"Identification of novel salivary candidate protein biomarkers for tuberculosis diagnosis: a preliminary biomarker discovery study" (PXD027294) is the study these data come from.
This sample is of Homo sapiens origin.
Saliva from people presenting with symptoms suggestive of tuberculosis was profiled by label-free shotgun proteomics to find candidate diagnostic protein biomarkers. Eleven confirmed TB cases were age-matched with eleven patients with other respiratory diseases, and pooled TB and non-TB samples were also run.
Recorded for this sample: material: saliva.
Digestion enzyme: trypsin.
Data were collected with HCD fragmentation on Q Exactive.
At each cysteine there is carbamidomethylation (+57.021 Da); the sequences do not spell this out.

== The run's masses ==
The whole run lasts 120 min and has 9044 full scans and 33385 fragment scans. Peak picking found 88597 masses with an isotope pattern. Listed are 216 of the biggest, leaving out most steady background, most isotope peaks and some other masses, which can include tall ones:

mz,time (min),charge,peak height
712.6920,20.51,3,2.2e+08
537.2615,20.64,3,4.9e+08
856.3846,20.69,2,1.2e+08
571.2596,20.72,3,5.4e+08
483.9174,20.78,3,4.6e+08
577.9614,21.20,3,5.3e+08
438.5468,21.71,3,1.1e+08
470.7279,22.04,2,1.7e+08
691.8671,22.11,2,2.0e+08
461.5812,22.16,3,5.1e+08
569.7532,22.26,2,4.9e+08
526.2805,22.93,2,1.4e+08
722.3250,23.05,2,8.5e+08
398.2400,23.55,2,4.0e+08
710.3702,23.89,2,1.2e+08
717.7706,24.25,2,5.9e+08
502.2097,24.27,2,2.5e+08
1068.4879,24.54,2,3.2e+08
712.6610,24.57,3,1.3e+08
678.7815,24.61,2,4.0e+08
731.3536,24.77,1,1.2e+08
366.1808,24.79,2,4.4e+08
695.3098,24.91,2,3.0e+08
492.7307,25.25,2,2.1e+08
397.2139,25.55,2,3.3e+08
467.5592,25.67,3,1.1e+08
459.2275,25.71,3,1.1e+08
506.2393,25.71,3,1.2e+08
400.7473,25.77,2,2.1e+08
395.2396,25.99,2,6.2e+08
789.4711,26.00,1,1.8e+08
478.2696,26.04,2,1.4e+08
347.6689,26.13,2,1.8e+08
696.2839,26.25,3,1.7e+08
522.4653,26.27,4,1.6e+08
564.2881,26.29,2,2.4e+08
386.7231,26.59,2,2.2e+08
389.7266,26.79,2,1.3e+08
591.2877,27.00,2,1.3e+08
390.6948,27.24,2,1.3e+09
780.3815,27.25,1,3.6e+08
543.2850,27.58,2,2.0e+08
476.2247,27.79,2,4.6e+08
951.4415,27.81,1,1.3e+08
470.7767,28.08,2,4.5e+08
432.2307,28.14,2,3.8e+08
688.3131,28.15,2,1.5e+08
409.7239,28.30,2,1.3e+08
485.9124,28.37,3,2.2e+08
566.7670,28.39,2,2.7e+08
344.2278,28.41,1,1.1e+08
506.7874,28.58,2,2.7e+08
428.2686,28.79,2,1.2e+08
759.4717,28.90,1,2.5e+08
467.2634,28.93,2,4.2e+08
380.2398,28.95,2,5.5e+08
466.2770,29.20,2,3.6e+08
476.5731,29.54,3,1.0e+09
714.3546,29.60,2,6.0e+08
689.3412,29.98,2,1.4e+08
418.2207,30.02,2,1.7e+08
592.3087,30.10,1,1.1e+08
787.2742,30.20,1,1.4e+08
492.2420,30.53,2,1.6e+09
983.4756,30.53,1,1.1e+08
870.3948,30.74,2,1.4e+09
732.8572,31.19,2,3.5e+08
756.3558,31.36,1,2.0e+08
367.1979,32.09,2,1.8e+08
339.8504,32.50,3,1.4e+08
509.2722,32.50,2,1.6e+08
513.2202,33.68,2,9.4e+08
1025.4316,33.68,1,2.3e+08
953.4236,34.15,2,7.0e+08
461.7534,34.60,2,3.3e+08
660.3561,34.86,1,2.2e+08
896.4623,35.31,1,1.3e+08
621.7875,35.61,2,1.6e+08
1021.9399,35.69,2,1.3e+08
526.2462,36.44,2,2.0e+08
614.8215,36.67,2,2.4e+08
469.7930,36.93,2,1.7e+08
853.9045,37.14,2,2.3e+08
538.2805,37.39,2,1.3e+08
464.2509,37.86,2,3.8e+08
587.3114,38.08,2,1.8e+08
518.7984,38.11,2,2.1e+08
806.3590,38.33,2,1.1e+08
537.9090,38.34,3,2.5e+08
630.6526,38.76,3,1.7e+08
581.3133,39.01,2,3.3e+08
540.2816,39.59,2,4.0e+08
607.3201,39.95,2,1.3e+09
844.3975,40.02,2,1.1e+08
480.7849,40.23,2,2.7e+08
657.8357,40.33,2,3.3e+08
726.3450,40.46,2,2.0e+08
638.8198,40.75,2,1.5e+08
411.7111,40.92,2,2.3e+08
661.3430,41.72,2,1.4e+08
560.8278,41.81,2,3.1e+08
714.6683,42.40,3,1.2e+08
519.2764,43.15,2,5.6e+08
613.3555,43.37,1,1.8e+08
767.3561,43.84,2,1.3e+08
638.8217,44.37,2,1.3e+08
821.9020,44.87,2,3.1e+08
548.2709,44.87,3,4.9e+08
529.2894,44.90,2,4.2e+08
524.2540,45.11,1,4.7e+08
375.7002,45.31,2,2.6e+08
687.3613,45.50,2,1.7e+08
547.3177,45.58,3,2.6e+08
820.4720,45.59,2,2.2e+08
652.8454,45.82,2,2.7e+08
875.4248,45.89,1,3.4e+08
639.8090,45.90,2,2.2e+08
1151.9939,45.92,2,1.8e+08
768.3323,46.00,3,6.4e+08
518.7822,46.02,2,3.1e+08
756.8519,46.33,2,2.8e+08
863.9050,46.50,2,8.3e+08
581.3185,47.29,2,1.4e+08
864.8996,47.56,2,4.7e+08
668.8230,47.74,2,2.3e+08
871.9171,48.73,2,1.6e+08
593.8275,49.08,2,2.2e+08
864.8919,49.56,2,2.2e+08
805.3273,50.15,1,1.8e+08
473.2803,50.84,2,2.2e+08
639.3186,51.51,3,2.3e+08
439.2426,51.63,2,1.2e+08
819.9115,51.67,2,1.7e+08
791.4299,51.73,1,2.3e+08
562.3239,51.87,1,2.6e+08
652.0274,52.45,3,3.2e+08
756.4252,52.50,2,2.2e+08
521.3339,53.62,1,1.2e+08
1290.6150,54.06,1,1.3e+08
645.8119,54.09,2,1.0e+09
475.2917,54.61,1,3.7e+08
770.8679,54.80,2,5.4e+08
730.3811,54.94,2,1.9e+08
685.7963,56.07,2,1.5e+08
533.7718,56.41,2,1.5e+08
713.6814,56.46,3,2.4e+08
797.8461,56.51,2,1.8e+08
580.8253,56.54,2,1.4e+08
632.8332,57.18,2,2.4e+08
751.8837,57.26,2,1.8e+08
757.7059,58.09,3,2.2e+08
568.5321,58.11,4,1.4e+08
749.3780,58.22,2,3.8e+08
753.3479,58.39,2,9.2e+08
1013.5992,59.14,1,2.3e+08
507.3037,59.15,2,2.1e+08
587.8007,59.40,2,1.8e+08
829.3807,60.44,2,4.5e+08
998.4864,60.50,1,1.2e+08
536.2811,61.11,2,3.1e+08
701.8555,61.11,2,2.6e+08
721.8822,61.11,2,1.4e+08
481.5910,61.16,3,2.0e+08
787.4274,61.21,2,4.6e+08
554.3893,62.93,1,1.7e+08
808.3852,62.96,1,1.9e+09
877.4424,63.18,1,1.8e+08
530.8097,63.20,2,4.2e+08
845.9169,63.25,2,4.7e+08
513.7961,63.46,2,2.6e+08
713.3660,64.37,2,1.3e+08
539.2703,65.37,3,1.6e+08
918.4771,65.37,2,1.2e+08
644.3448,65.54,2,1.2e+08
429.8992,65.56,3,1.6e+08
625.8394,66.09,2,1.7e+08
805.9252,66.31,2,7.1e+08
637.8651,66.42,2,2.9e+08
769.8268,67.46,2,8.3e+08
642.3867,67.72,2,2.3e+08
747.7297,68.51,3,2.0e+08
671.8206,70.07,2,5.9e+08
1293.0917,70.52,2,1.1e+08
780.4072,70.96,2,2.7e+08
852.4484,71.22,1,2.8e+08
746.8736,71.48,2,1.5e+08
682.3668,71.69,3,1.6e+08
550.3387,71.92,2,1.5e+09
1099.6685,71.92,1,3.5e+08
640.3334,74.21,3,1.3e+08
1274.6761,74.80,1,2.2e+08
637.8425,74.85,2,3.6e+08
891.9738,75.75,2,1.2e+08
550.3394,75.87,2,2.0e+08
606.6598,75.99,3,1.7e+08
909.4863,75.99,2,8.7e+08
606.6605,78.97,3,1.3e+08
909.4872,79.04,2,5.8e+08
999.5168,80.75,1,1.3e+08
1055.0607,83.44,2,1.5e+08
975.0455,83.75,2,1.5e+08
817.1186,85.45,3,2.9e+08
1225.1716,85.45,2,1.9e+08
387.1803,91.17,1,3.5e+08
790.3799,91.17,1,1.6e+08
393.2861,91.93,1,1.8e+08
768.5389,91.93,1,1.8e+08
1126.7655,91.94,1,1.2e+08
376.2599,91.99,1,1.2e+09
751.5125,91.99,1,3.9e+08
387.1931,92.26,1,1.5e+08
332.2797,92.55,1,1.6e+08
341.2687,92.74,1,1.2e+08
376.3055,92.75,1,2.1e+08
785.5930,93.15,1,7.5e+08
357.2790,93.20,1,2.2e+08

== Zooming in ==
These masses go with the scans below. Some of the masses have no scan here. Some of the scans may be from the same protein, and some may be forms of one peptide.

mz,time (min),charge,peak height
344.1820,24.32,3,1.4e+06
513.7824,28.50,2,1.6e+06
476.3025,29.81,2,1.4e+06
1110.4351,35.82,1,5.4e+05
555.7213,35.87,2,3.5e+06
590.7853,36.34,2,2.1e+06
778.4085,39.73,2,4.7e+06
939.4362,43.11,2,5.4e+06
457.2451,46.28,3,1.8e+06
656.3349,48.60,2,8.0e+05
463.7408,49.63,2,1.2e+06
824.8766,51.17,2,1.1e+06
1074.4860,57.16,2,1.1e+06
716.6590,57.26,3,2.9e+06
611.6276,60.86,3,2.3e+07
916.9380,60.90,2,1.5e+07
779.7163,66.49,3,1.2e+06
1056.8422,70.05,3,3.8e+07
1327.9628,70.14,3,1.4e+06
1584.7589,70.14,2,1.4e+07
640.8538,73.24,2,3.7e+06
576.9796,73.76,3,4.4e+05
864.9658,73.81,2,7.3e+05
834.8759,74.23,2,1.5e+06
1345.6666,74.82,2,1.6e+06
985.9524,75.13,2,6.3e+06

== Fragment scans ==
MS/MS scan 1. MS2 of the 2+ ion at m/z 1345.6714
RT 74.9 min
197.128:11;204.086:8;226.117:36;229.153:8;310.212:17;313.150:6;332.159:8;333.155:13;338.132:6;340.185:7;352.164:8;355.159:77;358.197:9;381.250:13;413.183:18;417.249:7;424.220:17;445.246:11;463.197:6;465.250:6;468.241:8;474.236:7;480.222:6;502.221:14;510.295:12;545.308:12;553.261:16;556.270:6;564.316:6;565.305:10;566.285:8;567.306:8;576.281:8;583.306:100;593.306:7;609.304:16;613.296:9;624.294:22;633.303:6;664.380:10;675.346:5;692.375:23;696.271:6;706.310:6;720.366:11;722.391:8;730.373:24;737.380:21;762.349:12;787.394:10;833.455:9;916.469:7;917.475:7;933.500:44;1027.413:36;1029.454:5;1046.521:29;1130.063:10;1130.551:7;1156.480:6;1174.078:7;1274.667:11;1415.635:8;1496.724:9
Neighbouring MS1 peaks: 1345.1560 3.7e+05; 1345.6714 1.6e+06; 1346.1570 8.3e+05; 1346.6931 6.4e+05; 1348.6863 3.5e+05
Best hit: EKSAIYQLEEEYENLLKASFER at M+1 - 45%
Source protein: Desmoplakin (DSP, P15924), if the peptide is right
Assignments:
y5: 609.30
b6-NH3: 675.35
b6: 692.38
y6-NH3: 720.37
y6: 737.38
y7-NH3: 833.46
b8-NH3: 916.47
b8-NH3 iso1: 917.48
b8: 933.50

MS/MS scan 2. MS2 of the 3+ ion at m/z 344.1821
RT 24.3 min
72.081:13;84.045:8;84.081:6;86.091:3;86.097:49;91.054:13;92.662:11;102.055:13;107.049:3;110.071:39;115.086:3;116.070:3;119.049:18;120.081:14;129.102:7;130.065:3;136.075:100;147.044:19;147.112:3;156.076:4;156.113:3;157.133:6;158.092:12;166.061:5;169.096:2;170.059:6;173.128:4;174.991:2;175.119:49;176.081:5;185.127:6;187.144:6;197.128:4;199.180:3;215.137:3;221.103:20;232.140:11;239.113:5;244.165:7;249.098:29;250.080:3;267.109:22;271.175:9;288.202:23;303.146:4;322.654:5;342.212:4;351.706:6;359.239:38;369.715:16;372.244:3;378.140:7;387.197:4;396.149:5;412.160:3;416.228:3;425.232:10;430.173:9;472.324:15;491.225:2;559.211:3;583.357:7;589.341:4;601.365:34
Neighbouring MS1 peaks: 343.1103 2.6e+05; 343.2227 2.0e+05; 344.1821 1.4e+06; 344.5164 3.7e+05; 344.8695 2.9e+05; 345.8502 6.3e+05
Best hit: YEHELALR - 99%
Source protein: Keratin, type I cytoskeletal 16 (KRT16, P08779) (or a close relative), a common contaminant
Assignments:
imm E-H2O: 84.05
imm L/I: 86.10
imm E: 102.06
imm H: 110.07
imm Y: 136.08
int(LA-CO): 157.13
y1-NH3: 158.09
y1: 175.12
int(LA): 185.13
int(EH-CO): 239.11
int(EH-H2O): 249.10
int(EH): 267.11
y2-NH3: 271.18
y2: 288.20
y3-NH3: 342.21
y3: 359.24
y6²⁺: 369.72
int(EHE-H2O): 378.14
int(EHE): 396.15
b3-H2O: 412.16
y7-H2O²⁺: 425.23
b3: 430.17
y4: 472.32
b4: 559.21
y5-H2O: 583.36
y5: 601.37

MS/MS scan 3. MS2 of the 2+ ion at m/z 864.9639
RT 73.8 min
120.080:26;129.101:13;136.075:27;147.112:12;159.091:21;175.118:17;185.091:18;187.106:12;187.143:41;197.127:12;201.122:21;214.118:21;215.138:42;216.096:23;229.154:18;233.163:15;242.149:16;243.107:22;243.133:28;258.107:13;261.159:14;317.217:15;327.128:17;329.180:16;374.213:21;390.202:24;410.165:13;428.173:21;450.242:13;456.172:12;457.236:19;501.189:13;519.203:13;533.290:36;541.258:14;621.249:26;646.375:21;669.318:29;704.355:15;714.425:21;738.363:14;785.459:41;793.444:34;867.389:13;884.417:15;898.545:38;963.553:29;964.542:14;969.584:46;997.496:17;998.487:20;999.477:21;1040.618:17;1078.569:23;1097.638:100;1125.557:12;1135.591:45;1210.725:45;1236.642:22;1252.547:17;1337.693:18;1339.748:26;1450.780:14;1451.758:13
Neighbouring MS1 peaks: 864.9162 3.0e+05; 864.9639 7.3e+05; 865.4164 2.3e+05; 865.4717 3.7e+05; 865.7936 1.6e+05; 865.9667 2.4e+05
Best hit: SSSQELGAALAQLVAQR - 99%
Source protein: 6-phosphogluconolactonase (PGLS, O95336)
Assignments:
y1: 175.12
int(LGA): 242.15
y3: 374.21
b5-H2O: 501.19
b5: 519.20
y6: 714.43
y7: 785.46
y8: 898.55
y9: 969.58
b11-H2O: 997.50
y10: 1040.62
y11: 1097.64
b12-H2O: 1125.56
y12: 1210.73
b14-H2O: 1337.69

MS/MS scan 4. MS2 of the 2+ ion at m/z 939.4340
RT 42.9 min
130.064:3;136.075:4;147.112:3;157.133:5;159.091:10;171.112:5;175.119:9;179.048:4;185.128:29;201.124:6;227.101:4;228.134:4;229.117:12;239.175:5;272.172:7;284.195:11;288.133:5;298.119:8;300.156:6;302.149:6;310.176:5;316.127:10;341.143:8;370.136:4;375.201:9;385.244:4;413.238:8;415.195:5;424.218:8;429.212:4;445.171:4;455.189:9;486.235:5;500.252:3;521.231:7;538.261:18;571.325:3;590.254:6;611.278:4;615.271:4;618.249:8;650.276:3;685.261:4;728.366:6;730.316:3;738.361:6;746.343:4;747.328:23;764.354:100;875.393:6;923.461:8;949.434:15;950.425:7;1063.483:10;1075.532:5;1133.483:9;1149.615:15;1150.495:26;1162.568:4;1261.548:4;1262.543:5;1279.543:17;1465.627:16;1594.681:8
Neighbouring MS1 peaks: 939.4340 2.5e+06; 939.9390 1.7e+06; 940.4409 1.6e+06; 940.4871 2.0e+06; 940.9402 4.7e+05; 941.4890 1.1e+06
Best hit: IAVEWESNGQPENNYK - 99%
Source protein: Immunoglobulin gamma-1 heavy chain (P0DOX5) (or a close relative)
Assignments:
imm Y: 136.08
y1: 147.11
a2: 157.13
imm W: 159.09
int(AV): 171.11
b2: 185.13
int(VE-CO): 201.12
int(PE): 227.10
int(VE): 229.12
b3: 284.20
int(EW-CO): 288.13
int(EW-H2O): 298.12
int(AVE): 300.16
y2: 310.18
int(EW): 316.13
int(PEN): 341.14
a4: 385.24
b4: 413.24
int(VEW): 415.20
y3: 424.22
int(EWE): 445.17
int(PENN): 455.19
int(AVEW): 486.24
y4-NH3: 521.23
y4: 538.26
int(PENNY): 618.25
y5-NH3: 650.28
b6: 728.37
y6-H2O: 746.34
y6-NH3: 747.33
y6: 764.35
y7-NH3: 875.39
y8: 949.43
y9: 1063.48
y10-NH3: 1133.48
y11-H2O: 1261.55
y11-H2O iso1: 1262.54
y11: 1279.54
y12: 1465.63
y13: 1594.68

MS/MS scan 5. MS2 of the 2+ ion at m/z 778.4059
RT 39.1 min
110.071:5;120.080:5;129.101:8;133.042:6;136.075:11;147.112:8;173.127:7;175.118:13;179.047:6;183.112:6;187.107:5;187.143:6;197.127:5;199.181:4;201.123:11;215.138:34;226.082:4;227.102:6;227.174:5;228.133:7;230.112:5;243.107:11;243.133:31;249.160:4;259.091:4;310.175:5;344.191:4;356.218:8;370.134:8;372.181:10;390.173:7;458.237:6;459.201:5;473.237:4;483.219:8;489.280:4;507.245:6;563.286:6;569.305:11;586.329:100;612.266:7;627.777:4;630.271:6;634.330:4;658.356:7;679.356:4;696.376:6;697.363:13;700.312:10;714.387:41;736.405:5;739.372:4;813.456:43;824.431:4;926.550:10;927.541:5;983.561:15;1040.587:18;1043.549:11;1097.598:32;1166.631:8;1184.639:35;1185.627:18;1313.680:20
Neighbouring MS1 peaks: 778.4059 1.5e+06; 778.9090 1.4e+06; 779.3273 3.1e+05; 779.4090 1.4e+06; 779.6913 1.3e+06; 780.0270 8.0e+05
Best hit: unassigned

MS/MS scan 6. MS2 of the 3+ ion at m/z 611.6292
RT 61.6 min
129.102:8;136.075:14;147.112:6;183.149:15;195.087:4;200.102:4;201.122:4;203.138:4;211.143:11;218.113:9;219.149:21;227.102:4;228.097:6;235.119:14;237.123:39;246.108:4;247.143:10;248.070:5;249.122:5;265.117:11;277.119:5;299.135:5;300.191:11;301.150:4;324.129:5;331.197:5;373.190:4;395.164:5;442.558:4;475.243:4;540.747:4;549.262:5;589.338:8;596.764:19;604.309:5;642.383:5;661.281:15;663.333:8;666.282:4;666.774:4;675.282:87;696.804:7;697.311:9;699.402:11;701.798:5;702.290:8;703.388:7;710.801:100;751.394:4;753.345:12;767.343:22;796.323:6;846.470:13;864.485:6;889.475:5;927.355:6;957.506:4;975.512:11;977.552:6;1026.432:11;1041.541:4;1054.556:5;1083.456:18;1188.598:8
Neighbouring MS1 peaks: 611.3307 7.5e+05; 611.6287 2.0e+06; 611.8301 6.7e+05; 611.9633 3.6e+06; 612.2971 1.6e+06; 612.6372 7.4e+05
Best hit: KGDTFSCMVGHEALPLA - 99%
Source protein: Immunoglobulin heavy constant alpha 1 (IGHA1, P01876)
Assignments:
int(LP-CO): 183.15
int(GH): 195.09
y2: 203.14
int(LP): 211.14
int(SC): 248.07
int(TF): 249.12
y3: 300.19
b3: 301.15
int(GHE): 324.13
int(GHEA): 395.16
b5: 549.26
b12-H2O²⁺: 666.28
b12-NH3²⁺: 666.77
b12²⁺: 675.28
b13-H2O²⁺: 701.80
b13-NH3²⁺: 702.29
b13²⁺: 710.80
b14²⁺: 767.34
b7: 796.32
b9: 1026.43
b10: 1083.46

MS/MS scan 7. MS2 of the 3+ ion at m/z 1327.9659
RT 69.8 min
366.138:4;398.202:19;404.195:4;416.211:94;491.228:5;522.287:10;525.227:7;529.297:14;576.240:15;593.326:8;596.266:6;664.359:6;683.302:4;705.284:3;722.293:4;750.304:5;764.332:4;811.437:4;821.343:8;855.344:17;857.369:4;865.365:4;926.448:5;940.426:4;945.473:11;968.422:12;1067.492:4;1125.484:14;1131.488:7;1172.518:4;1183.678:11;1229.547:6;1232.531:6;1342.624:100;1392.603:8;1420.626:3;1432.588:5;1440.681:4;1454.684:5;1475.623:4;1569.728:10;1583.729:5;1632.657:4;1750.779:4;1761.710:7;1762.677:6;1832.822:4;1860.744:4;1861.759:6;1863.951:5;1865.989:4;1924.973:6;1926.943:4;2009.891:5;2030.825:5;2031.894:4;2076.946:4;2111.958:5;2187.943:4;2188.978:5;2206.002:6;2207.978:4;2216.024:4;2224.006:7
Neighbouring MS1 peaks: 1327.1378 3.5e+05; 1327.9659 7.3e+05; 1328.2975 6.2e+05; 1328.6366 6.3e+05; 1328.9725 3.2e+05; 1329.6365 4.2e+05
Best hit: NFPPSQDASGDLYTTSSQLTLPATQCLAGKSVTCHVK at M+2 - 25%; alternatively NFPPSQDASGDLYTTSSQLTLPATQ(+0.98)CLAGKSVTCHVK at M+1 - 20%; alternatively NFPPSQDASGDLYTTSSQ(+0.98)LTLPATQCLAGKSVTCHVK at M+1 - 10%
A deamidated peptide is hard to tell from a heavier isotope of the unmodified one.
Source protein: Immunoglobulin heavy constant alpha 1 (IGHA1, P01876), if the peptide is right
Assignments under the best match:
b8: 857.37
b12: 1229.55
y12-NH3: 1342.62
b13: 1392.60
b14-H2O: 1475.62
b17-H2O: 1750.78
b19: 2009.89
b21-H2O: 2206.00
b21: 2224.01

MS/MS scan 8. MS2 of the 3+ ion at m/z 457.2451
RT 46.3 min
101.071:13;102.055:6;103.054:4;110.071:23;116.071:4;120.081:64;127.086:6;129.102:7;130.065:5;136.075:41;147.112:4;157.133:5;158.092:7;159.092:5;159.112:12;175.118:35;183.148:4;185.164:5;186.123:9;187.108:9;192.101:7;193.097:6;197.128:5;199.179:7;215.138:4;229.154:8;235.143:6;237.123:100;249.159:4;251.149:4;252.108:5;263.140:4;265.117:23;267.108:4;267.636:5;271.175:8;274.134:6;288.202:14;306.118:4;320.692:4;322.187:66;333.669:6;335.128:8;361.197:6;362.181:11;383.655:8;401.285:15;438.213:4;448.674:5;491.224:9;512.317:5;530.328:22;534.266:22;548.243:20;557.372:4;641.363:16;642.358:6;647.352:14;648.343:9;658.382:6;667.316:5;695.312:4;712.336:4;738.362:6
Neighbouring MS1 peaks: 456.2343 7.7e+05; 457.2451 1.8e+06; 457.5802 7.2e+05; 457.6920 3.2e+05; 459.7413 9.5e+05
Best hit: QIHEGFQELLR - 99%
Source protein: Alpha-1-antitrypsin (SERPINA1, P01009)
Assignments:
a1: 101.07
imm E: 102.06
imm H: 110.07
imm F: 120.08
y1-NH3: 158.09
y1: 175.12
y2-NH3: 271.18
b5-H2O²⁺: 274.13
y2: 288.20
y5-H2O²⁺: 320.69
b3-H2O: 361.20
b3-NH3: 362.18
y3: 401.29
b4-NH3: 491.22
y4-H2O: 512.32
y4: 530.33
b5-NH3: 548.24
y5-NH3: 641.36
y5: 658.38
b6-NH3: 695.31
b6: 712.34

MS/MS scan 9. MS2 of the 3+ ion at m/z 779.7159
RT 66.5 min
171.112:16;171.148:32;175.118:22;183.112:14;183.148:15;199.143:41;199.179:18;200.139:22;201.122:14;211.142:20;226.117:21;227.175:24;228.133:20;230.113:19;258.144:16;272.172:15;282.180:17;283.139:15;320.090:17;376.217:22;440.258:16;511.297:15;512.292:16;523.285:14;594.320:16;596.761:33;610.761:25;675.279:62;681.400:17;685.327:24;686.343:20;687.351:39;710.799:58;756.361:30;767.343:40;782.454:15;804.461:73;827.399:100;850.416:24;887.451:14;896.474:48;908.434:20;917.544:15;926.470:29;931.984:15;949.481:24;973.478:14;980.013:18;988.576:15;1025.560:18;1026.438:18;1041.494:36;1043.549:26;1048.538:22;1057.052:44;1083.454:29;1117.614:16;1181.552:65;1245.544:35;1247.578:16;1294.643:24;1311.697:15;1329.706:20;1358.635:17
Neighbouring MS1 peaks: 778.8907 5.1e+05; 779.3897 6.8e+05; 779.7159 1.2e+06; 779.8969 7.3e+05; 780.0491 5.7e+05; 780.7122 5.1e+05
Compared with scan 6, this peptide measures about 504.26 Da heavier. Recurring here: that scan's b9, b10, b12²⁺, b13²⁺ and b14²⁺. Moved by the same mass: that scan's y3 to 804.46 (y7 here).
Best hit: KGDTFSCMVGHEALPLAFTQK - 90%
Source protein: Immunoglobulin heavy constant alpha 1 (IGHA1, P01876)
Assignments:
y2-NH3: 258.14
int(ALP): 282.18
b3-H2O: 283.14
y3: 376.22
y4: 523.29
y5: 594.32
b11²⁺: 610.76
b12²⁺: 675.28
b13²⁺: 710.80
b14²⁺: 767.34
y7: 804.46
y8: 917.54
y9: 988.58
b9: 1026.44
b10: 1083.45
y10: 1117.61
y12: 1311.70
Likely interfering peptide: VVIGM(+15.99)DVAASEFFR (2+), giving y1 175.12, b2 199.14, y5 685.33, y6 756.36, y7 827.40, y8 926.47, y9 1041.49, y11 1245.54, y12 1358.64

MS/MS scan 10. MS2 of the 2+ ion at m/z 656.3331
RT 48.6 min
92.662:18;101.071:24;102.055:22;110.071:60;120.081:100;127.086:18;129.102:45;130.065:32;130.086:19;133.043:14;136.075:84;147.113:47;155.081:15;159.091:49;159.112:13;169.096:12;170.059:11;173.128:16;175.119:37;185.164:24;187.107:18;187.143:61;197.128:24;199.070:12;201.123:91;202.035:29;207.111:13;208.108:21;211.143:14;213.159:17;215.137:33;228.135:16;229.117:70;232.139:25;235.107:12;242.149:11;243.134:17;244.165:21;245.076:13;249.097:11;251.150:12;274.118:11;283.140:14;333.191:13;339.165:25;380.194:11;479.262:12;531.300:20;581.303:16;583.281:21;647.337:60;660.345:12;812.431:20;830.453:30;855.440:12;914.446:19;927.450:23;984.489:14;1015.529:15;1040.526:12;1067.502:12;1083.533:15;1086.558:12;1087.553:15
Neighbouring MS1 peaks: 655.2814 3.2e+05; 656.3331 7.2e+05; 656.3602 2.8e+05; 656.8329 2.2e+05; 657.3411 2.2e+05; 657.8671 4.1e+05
Best hit: VEIDTK(+43.01)SYWK - 65%; alternatively VELDTK(+43.01)SYWK - 10%
These differ only by I and L, which have the same mass.
Source protein: Transthyretin (TTR, P02766), if the peptide is right
Assignments under the best match:
imm E: 102.06
y1-H2O: 129.10
y1-NH3: 130.09
imm Y: 136.08
y1: 147.11
imm W: 159.09
a2: 201.12
b2: 229.12
y2: 333.19
y4: 583.28
precursor-H2O²⁺: 647.34
y6: 855.44
y8: 1083.53

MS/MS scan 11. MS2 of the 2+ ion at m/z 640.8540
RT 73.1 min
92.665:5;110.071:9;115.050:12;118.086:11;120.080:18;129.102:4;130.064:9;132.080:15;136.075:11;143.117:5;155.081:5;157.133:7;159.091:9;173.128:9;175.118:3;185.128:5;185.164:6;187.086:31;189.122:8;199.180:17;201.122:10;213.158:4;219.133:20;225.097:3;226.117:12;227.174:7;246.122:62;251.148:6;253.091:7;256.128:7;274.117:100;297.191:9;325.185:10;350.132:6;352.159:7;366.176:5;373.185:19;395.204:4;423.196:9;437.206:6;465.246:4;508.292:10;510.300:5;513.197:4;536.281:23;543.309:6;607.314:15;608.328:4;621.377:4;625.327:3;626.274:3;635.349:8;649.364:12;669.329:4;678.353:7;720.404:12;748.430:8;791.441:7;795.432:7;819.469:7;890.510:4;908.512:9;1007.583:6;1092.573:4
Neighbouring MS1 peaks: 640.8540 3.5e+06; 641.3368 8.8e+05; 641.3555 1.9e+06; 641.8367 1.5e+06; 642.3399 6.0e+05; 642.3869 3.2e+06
Best hit: SWVLAVDHLAAV - 99%
Source protein: Protein LEG1 homolog (LEG1, Q6P5S2)
Assignments:
imm H: 110.07
y1: 118.09
imm W: 159.09
y2: 189.12
a2: 246.12
b2: 274.12
int(VDH): 352.16
int(DHL): 366.18
b3: 373.19
int(AVDH): 423.20
int(VDHL): 465.25
y5: 510.30
y6-H2O: 607.31
y6: 625.33
y8: 795.43
y9-H2O: 890.51
y9: 908.51
y10: 1007.58
b10: 1092.57

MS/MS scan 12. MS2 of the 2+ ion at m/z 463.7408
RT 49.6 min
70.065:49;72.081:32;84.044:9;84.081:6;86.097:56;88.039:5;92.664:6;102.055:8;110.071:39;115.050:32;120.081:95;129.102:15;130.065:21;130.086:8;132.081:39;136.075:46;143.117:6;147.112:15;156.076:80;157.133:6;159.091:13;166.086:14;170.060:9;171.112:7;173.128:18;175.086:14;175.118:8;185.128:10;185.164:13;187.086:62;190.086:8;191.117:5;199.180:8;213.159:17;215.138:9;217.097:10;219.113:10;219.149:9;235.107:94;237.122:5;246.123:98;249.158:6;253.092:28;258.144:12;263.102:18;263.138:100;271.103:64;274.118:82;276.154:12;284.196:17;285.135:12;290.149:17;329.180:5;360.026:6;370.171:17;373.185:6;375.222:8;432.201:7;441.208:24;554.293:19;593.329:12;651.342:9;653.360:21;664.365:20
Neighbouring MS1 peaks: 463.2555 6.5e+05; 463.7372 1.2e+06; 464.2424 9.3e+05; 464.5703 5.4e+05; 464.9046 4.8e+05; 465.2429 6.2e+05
Relative to scan 11, the neutral mass is about 354.23 Da lighter. Shared peaks include that scan's b2 and b3. Moved by the same mass: scan 11's y5 to 156.08 (y1 here), y6 to 271.10 (y2 here), y8 to 441.21 (y4 here), y9 to 554.29 (y5 here), y10 to 653.36 (y6 here).
Best hit: SWVLAVDH - 99%
Source protein: Protein LEG1 homolog (LEG1, Q6P5S2)
Assignments:
imm V: 72.08
imm L/I: 86.10
imm D: 88.04
imm H: 110.07
y1: 156.08
imm W: 159.09
a2: 246.12
y2-H2O: 253.09
y2: 271.10
b2: 274.12
int(VLA): 284.20
y3: 370.17
b3: 373.19
y4: 441.21
y5: 554.29
y6: 653.36

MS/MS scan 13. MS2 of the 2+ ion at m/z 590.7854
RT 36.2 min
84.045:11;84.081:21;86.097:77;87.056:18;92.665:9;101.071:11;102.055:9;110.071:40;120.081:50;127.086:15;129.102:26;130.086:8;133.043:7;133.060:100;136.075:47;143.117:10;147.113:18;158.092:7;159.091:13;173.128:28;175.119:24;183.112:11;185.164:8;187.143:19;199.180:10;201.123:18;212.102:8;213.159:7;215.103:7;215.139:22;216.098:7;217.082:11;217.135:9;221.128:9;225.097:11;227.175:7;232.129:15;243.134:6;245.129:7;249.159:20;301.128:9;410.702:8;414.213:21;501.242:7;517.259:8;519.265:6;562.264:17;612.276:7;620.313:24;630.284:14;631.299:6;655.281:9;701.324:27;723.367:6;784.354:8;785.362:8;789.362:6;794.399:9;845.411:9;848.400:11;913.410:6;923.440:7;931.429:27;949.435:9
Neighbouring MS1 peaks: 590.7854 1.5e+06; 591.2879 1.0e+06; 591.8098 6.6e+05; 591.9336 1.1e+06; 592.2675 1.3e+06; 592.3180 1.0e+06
Best hit: LYHSEAFTVN - 99%
Source protein: Alpha-1-antitrypsin (SERPINA1, P01009)
Assignments:
imm E-H2O: 84.05
imm L/I: 86.10
imm N: 87.06
imm E: 102.06
imm H: 110.07
imm F: 120.08
y1: 133.06
imm Y: 136.08
int(TV-CO): 173.13
int(TV-H2O): 183.11
int(TV): 201.12
y2-NH3: 215.10
int(SE): 217.08
int(HS): 225.10
y2: 232.13
a2: 249.16
int(YH): 301.13
b3: 414.21
b4: 501.24
b5-H2O: 612.28
b5: 630.28
b6: 701.32
b7: 848.40
b8-H2O: 931.43
b8: 949.44

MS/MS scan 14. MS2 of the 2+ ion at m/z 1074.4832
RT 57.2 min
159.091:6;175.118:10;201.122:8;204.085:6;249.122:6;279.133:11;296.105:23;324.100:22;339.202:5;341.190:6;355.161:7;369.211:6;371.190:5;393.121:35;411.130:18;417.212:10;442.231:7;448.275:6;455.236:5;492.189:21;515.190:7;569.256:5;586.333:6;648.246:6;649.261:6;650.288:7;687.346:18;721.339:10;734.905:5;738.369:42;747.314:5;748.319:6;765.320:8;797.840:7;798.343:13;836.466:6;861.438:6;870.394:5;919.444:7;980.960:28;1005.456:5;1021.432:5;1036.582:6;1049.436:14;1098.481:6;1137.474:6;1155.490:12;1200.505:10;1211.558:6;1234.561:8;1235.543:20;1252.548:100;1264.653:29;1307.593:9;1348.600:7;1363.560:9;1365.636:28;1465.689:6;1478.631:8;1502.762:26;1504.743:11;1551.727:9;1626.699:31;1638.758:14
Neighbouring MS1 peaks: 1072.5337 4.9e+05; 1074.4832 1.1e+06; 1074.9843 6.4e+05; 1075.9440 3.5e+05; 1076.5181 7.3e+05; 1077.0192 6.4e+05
Best hit: CYSVSSVLPGCAEPWNHGK - 99%
Source protein: Immunoglobulin heavy constant alpha 1 (IGHA1, P01876)
Assignments:
imm W: 159.09
a2: 296.11
b2: 324.10
y3: 341.19
b3-H2O: 393.12
b3: 411.13
y4: 455.24
b4-H2O: 492.19
int(PGCAE): 515.19
y10-H2O²⁺: 569.26
y6-NH3: 721.34
y6: 738.37
b7-H2O: 765.32
y9: 1098.48
y10-H2O: 1137.47
y10: 1155.49
y11-H2O: 1234.56
y11-NH3: 1235.54
y11: 1252.55
y12-NH3: 1348.60
y12: 1365.64
y14: 1551.73
y15: 1638.76

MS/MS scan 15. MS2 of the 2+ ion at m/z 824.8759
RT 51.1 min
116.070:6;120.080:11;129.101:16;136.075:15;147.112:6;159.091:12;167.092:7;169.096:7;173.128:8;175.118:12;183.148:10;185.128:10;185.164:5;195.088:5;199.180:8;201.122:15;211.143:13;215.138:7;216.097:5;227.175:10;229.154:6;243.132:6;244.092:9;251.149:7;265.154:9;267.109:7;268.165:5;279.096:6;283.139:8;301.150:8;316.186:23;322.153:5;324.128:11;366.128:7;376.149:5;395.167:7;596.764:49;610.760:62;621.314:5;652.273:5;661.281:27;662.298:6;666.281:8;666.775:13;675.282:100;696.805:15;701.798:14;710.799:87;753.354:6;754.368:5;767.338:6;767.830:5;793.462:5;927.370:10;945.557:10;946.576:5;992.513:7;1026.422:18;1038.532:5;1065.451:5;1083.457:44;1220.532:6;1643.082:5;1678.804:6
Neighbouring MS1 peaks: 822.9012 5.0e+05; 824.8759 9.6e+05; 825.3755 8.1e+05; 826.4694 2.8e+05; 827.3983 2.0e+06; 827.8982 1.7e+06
Compared with scan 6, this peptide measures about 184.13 Da lighter. Recurring here: scan 6's b3, b9, b10, b12²⁺, b13²⁺ and b14²⁺.
Best hit: KGDTFSCMVGHEALP - 99%
Source protein: Immunoglobulin heavy constant alpha 1 (IGHA1, P01876)
Assignments:
y1: 116.07
imm F: 120.08
int(GH-CO): 167.09
b2-NH3: 169.10
int(AL): 185.13
int(GH): 195.09
y2-H2O: 211.14
y2: 229.15
int(HE): 267.11
b3-H2O: 283.14
b3: 301.15
int(GHE): 324.13
int(GHEA): 395.17
b11²⁺: 610.76
b12-H2O²⁺: 666.28
b12-NH3²⁺: 666.78
b12²⁺: 675.28
b13-H2O²⁺: 701.80
b13²⁺: 710.80
b14²⁺: 767.34
b8: 927.37
b9: 1026.42
b10-H2O: 1065.45
b10: 1083.46

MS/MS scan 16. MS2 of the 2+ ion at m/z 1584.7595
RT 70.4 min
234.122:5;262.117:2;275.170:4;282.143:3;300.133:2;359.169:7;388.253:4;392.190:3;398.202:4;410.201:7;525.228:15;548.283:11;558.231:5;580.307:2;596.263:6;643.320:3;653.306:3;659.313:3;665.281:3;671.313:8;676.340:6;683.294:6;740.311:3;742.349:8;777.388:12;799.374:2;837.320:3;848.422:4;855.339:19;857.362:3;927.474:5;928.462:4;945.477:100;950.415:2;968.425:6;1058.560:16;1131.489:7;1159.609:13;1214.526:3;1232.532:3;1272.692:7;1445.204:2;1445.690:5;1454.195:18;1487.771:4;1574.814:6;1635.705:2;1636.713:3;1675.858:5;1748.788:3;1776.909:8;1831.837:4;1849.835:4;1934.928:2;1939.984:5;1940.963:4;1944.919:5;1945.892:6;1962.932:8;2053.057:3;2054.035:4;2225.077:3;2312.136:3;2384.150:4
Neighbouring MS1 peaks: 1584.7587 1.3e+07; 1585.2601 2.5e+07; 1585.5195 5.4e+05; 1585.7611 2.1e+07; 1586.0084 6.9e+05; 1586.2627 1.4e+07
Best hit: NFPPSQDASGDLYTTSSQLTLPATQCLAGK - 98%
Source protein: Immunoglobulin heavy constant alpha 1 (IGHA1, P01876)
Assignments:
a2: 234.12
b2: 262.12
y3: 275.17
int(PPS): 282.14
b3: 359.17
y4: 388.25
int(PATQ): 398.20
int(PPSQ): 410.20
int(PPSQD): 525.23
y5: 548.28
int(PATQC): 558.23
int(PPSQDA): 596.26
a6: 643.32
b6-H2O: 653.31
y6-NH3: 659.31
b6: 671.31
y6: 676.34
y7: 777.39
y8: 848.42
y9-H2O: 927.47
y9: 945.48
y10: 1058.56
y11: 1159.61
y12: 1272.69
y28-H2O²⁺: 1445.20
y28-NH3²⁺: 1445.69
y28²⁺: 1454.20
y14: 1487.77
y15: 1574.81
y16: 1675.86
y17: 1776.91
y18: 1939.98
y19: 2053.06
y22: 2312.14

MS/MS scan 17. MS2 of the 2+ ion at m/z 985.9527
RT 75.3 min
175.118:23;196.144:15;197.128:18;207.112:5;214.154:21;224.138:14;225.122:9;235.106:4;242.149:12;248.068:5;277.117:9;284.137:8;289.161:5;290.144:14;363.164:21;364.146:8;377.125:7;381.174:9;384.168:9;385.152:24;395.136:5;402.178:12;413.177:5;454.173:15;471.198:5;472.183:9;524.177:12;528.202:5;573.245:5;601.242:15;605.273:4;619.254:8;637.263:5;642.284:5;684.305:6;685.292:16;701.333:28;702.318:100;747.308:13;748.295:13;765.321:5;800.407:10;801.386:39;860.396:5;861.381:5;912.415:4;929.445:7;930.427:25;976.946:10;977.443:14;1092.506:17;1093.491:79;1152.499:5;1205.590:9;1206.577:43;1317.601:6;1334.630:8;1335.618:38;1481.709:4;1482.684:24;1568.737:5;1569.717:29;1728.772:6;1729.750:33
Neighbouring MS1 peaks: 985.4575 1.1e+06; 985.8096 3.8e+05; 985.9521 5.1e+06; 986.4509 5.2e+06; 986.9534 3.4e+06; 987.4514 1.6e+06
Best hit: QLCSFEIYEVPWEDR - 99%
Source protein: Cystatin-S (CST4, P01036)
Assignments:
y1: 175.12
int(VP): 197.13
int(SF-CO): 207.11
a2: 214.15
b2-H2O: 224.14
b2-NH3: 225.12
int(SF): 235.11
b2: 242.15
int(CS): 248.07
int(FE): 277.12
int(PW): 284.14
y2: 290.14
int(CSF-H2O): 377.13
b3-H2O: 384.17
b3-NH3: 385.15
int(CSF): 395.14
b3: 402.18
int(PWE): 413.18
b4-H2O: 471.20
b4-NH3: 472.18
int(CSFE): 524.18
b5-NH3: 619.25
y5-H2O: 684.31
y5-NH3: 685.29
y5: 702.32
b6-H2O: 747.31
b6-NH3: 748.30
b6: 765.32
y6: 801.39
b7-H2O: 860.40
b7-NH3: 861.38
y7-H2O: 912.42
y7: 930.43
precursor-H2O²⁺: 976.95
precursor-NH3²⁺: 977.44
y8: 1093.49
b9-H2O: 1152.50
y9: 1206.58
y10-H2O: 1317.60
y10: 1335.62
y11: 1482.68
y12: 1569.72
y13: 1729.75

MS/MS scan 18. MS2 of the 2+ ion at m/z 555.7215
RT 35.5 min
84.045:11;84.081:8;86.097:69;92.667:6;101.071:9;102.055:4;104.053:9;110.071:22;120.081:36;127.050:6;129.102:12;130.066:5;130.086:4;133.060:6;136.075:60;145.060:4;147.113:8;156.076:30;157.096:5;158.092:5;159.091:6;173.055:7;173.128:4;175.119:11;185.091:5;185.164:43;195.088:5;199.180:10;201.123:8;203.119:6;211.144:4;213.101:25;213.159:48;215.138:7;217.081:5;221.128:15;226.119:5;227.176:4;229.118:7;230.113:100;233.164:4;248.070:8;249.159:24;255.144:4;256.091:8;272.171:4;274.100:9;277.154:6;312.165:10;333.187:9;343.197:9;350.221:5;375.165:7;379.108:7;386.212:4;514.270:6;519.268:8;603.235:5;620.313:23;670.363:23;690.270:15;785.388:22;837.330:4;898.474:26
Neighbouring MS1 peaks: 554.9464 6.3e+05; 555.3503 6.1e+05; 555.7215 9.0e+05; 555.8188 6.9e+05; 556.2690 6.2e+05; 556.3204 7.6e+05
Best hit: GDTFSCMVGH - 99%
Source protein: Immunoglobulin heavy constant alpha 1 (IGHA1, P01876)
Assignments:
imm M: 104.05
imm H: 110.07
imm F: 120.08
a2: 145.06
y1: 156.08
b2: 173.06
y2-H2O: 195.09
y2: 213.10
b3-H2O: 256.09
b3: 274.10
y3: 312.17
int(SCM): 379.11
y5: 603.24
y6: 690.27
y7: 837.33

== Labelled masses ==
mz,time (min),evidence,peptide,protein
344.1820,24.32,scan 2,YEHELALR,"KRT16 (or a close relative), a contaminant"
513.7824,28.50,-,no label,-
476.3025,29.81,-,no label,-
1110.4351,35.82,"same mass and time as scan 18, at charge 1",GDTFSCMVGH,IGHA1
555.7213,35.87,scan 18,GDTFSCMVGH,IGHA1
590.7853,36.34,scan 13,LYHSEAFTVN,SERPINA1
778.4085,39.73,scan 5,no label,-
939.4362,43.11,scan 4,IAVEWESNGQPENNYK,Immunoglobulin gamma-1 heavy chain (P0DOX5) (or a close relative)
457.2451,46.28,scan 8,QIHEGFQELLR,SERPINA1
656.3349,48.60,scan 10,VEIDTK(+43.01)SYWK (uncertain),"TTR, if the peptide is right"
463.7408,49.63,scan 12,SWVLAVDH,LEG1
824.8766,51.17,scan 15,KGDTFSCMVGHEALP,IGHA1
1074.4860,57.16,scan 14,CYSVSSVLPGCAEPWNHGK,IGHA1
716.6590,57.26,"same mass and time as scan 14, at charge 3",CYSVSSVLPGCAEPWNHGK,IGHA1
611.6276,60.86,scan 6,KGDTFSCMVGHEALPLA,IGHA1
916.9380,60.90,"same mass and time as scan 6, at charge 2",KGDTFSCMVGHEALPLA,IGHA1
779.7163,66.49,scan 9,KGDTFSCMVGHEALPLAFTQK,IGHA1
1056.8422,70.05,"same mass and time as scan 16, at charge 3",NFPPSQDASGDLYTTSSQLTLPATQCLAGK,IGHA1
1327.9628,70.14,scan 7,NFPPSQDASGDLYTTSSQLTLPATQCLAGKSVTCHVK at M+2 (only a guess),"IGHA1, if the peptide is right"
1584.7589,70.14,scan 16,NFPPSQDASGDLYTTSSQLTLPATQCLAGK,IGHA1
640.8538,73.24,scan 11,SWVLAVDHLAAV,LEG1
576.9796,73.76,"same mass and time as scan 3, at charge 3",SSSQELGAALAQLVAQR,PGLS
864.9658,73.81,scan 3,SSSQELGAALAQLVAQR,PGLS
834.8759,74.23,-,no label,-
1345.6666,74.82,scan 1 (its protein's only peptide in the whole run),EKSAIYQLEEEYENLLKASFER at M+1 (only a guess),"DSP, if the peptide is right (rests on one peptide)"
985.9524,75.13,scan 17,QLCSFEIYEVPWEDR,CST4

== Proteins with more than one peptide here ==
- Scans 6, 9, 14, 15, 16 and 18: 6 peptides of Immunoglobulin heavy constant alpha 1 (IGHA1, P01876). These scans cover residues 52-81, 182-200 and 307-327 of its 398 residues. Scan 7 may belong here too.
- Scans 8 and 13: 2 peptides of Alpha-1-antitrypsin (SERPINA1, P01009). These scans cover residues 115-125 and 161-170 of its 418 residues.
- Scans 11 and 12: 2 peptides of Protein LEG1 homolog (LEG1, Q6P5S2). These scans cover residues 239-250 of its 330 residues.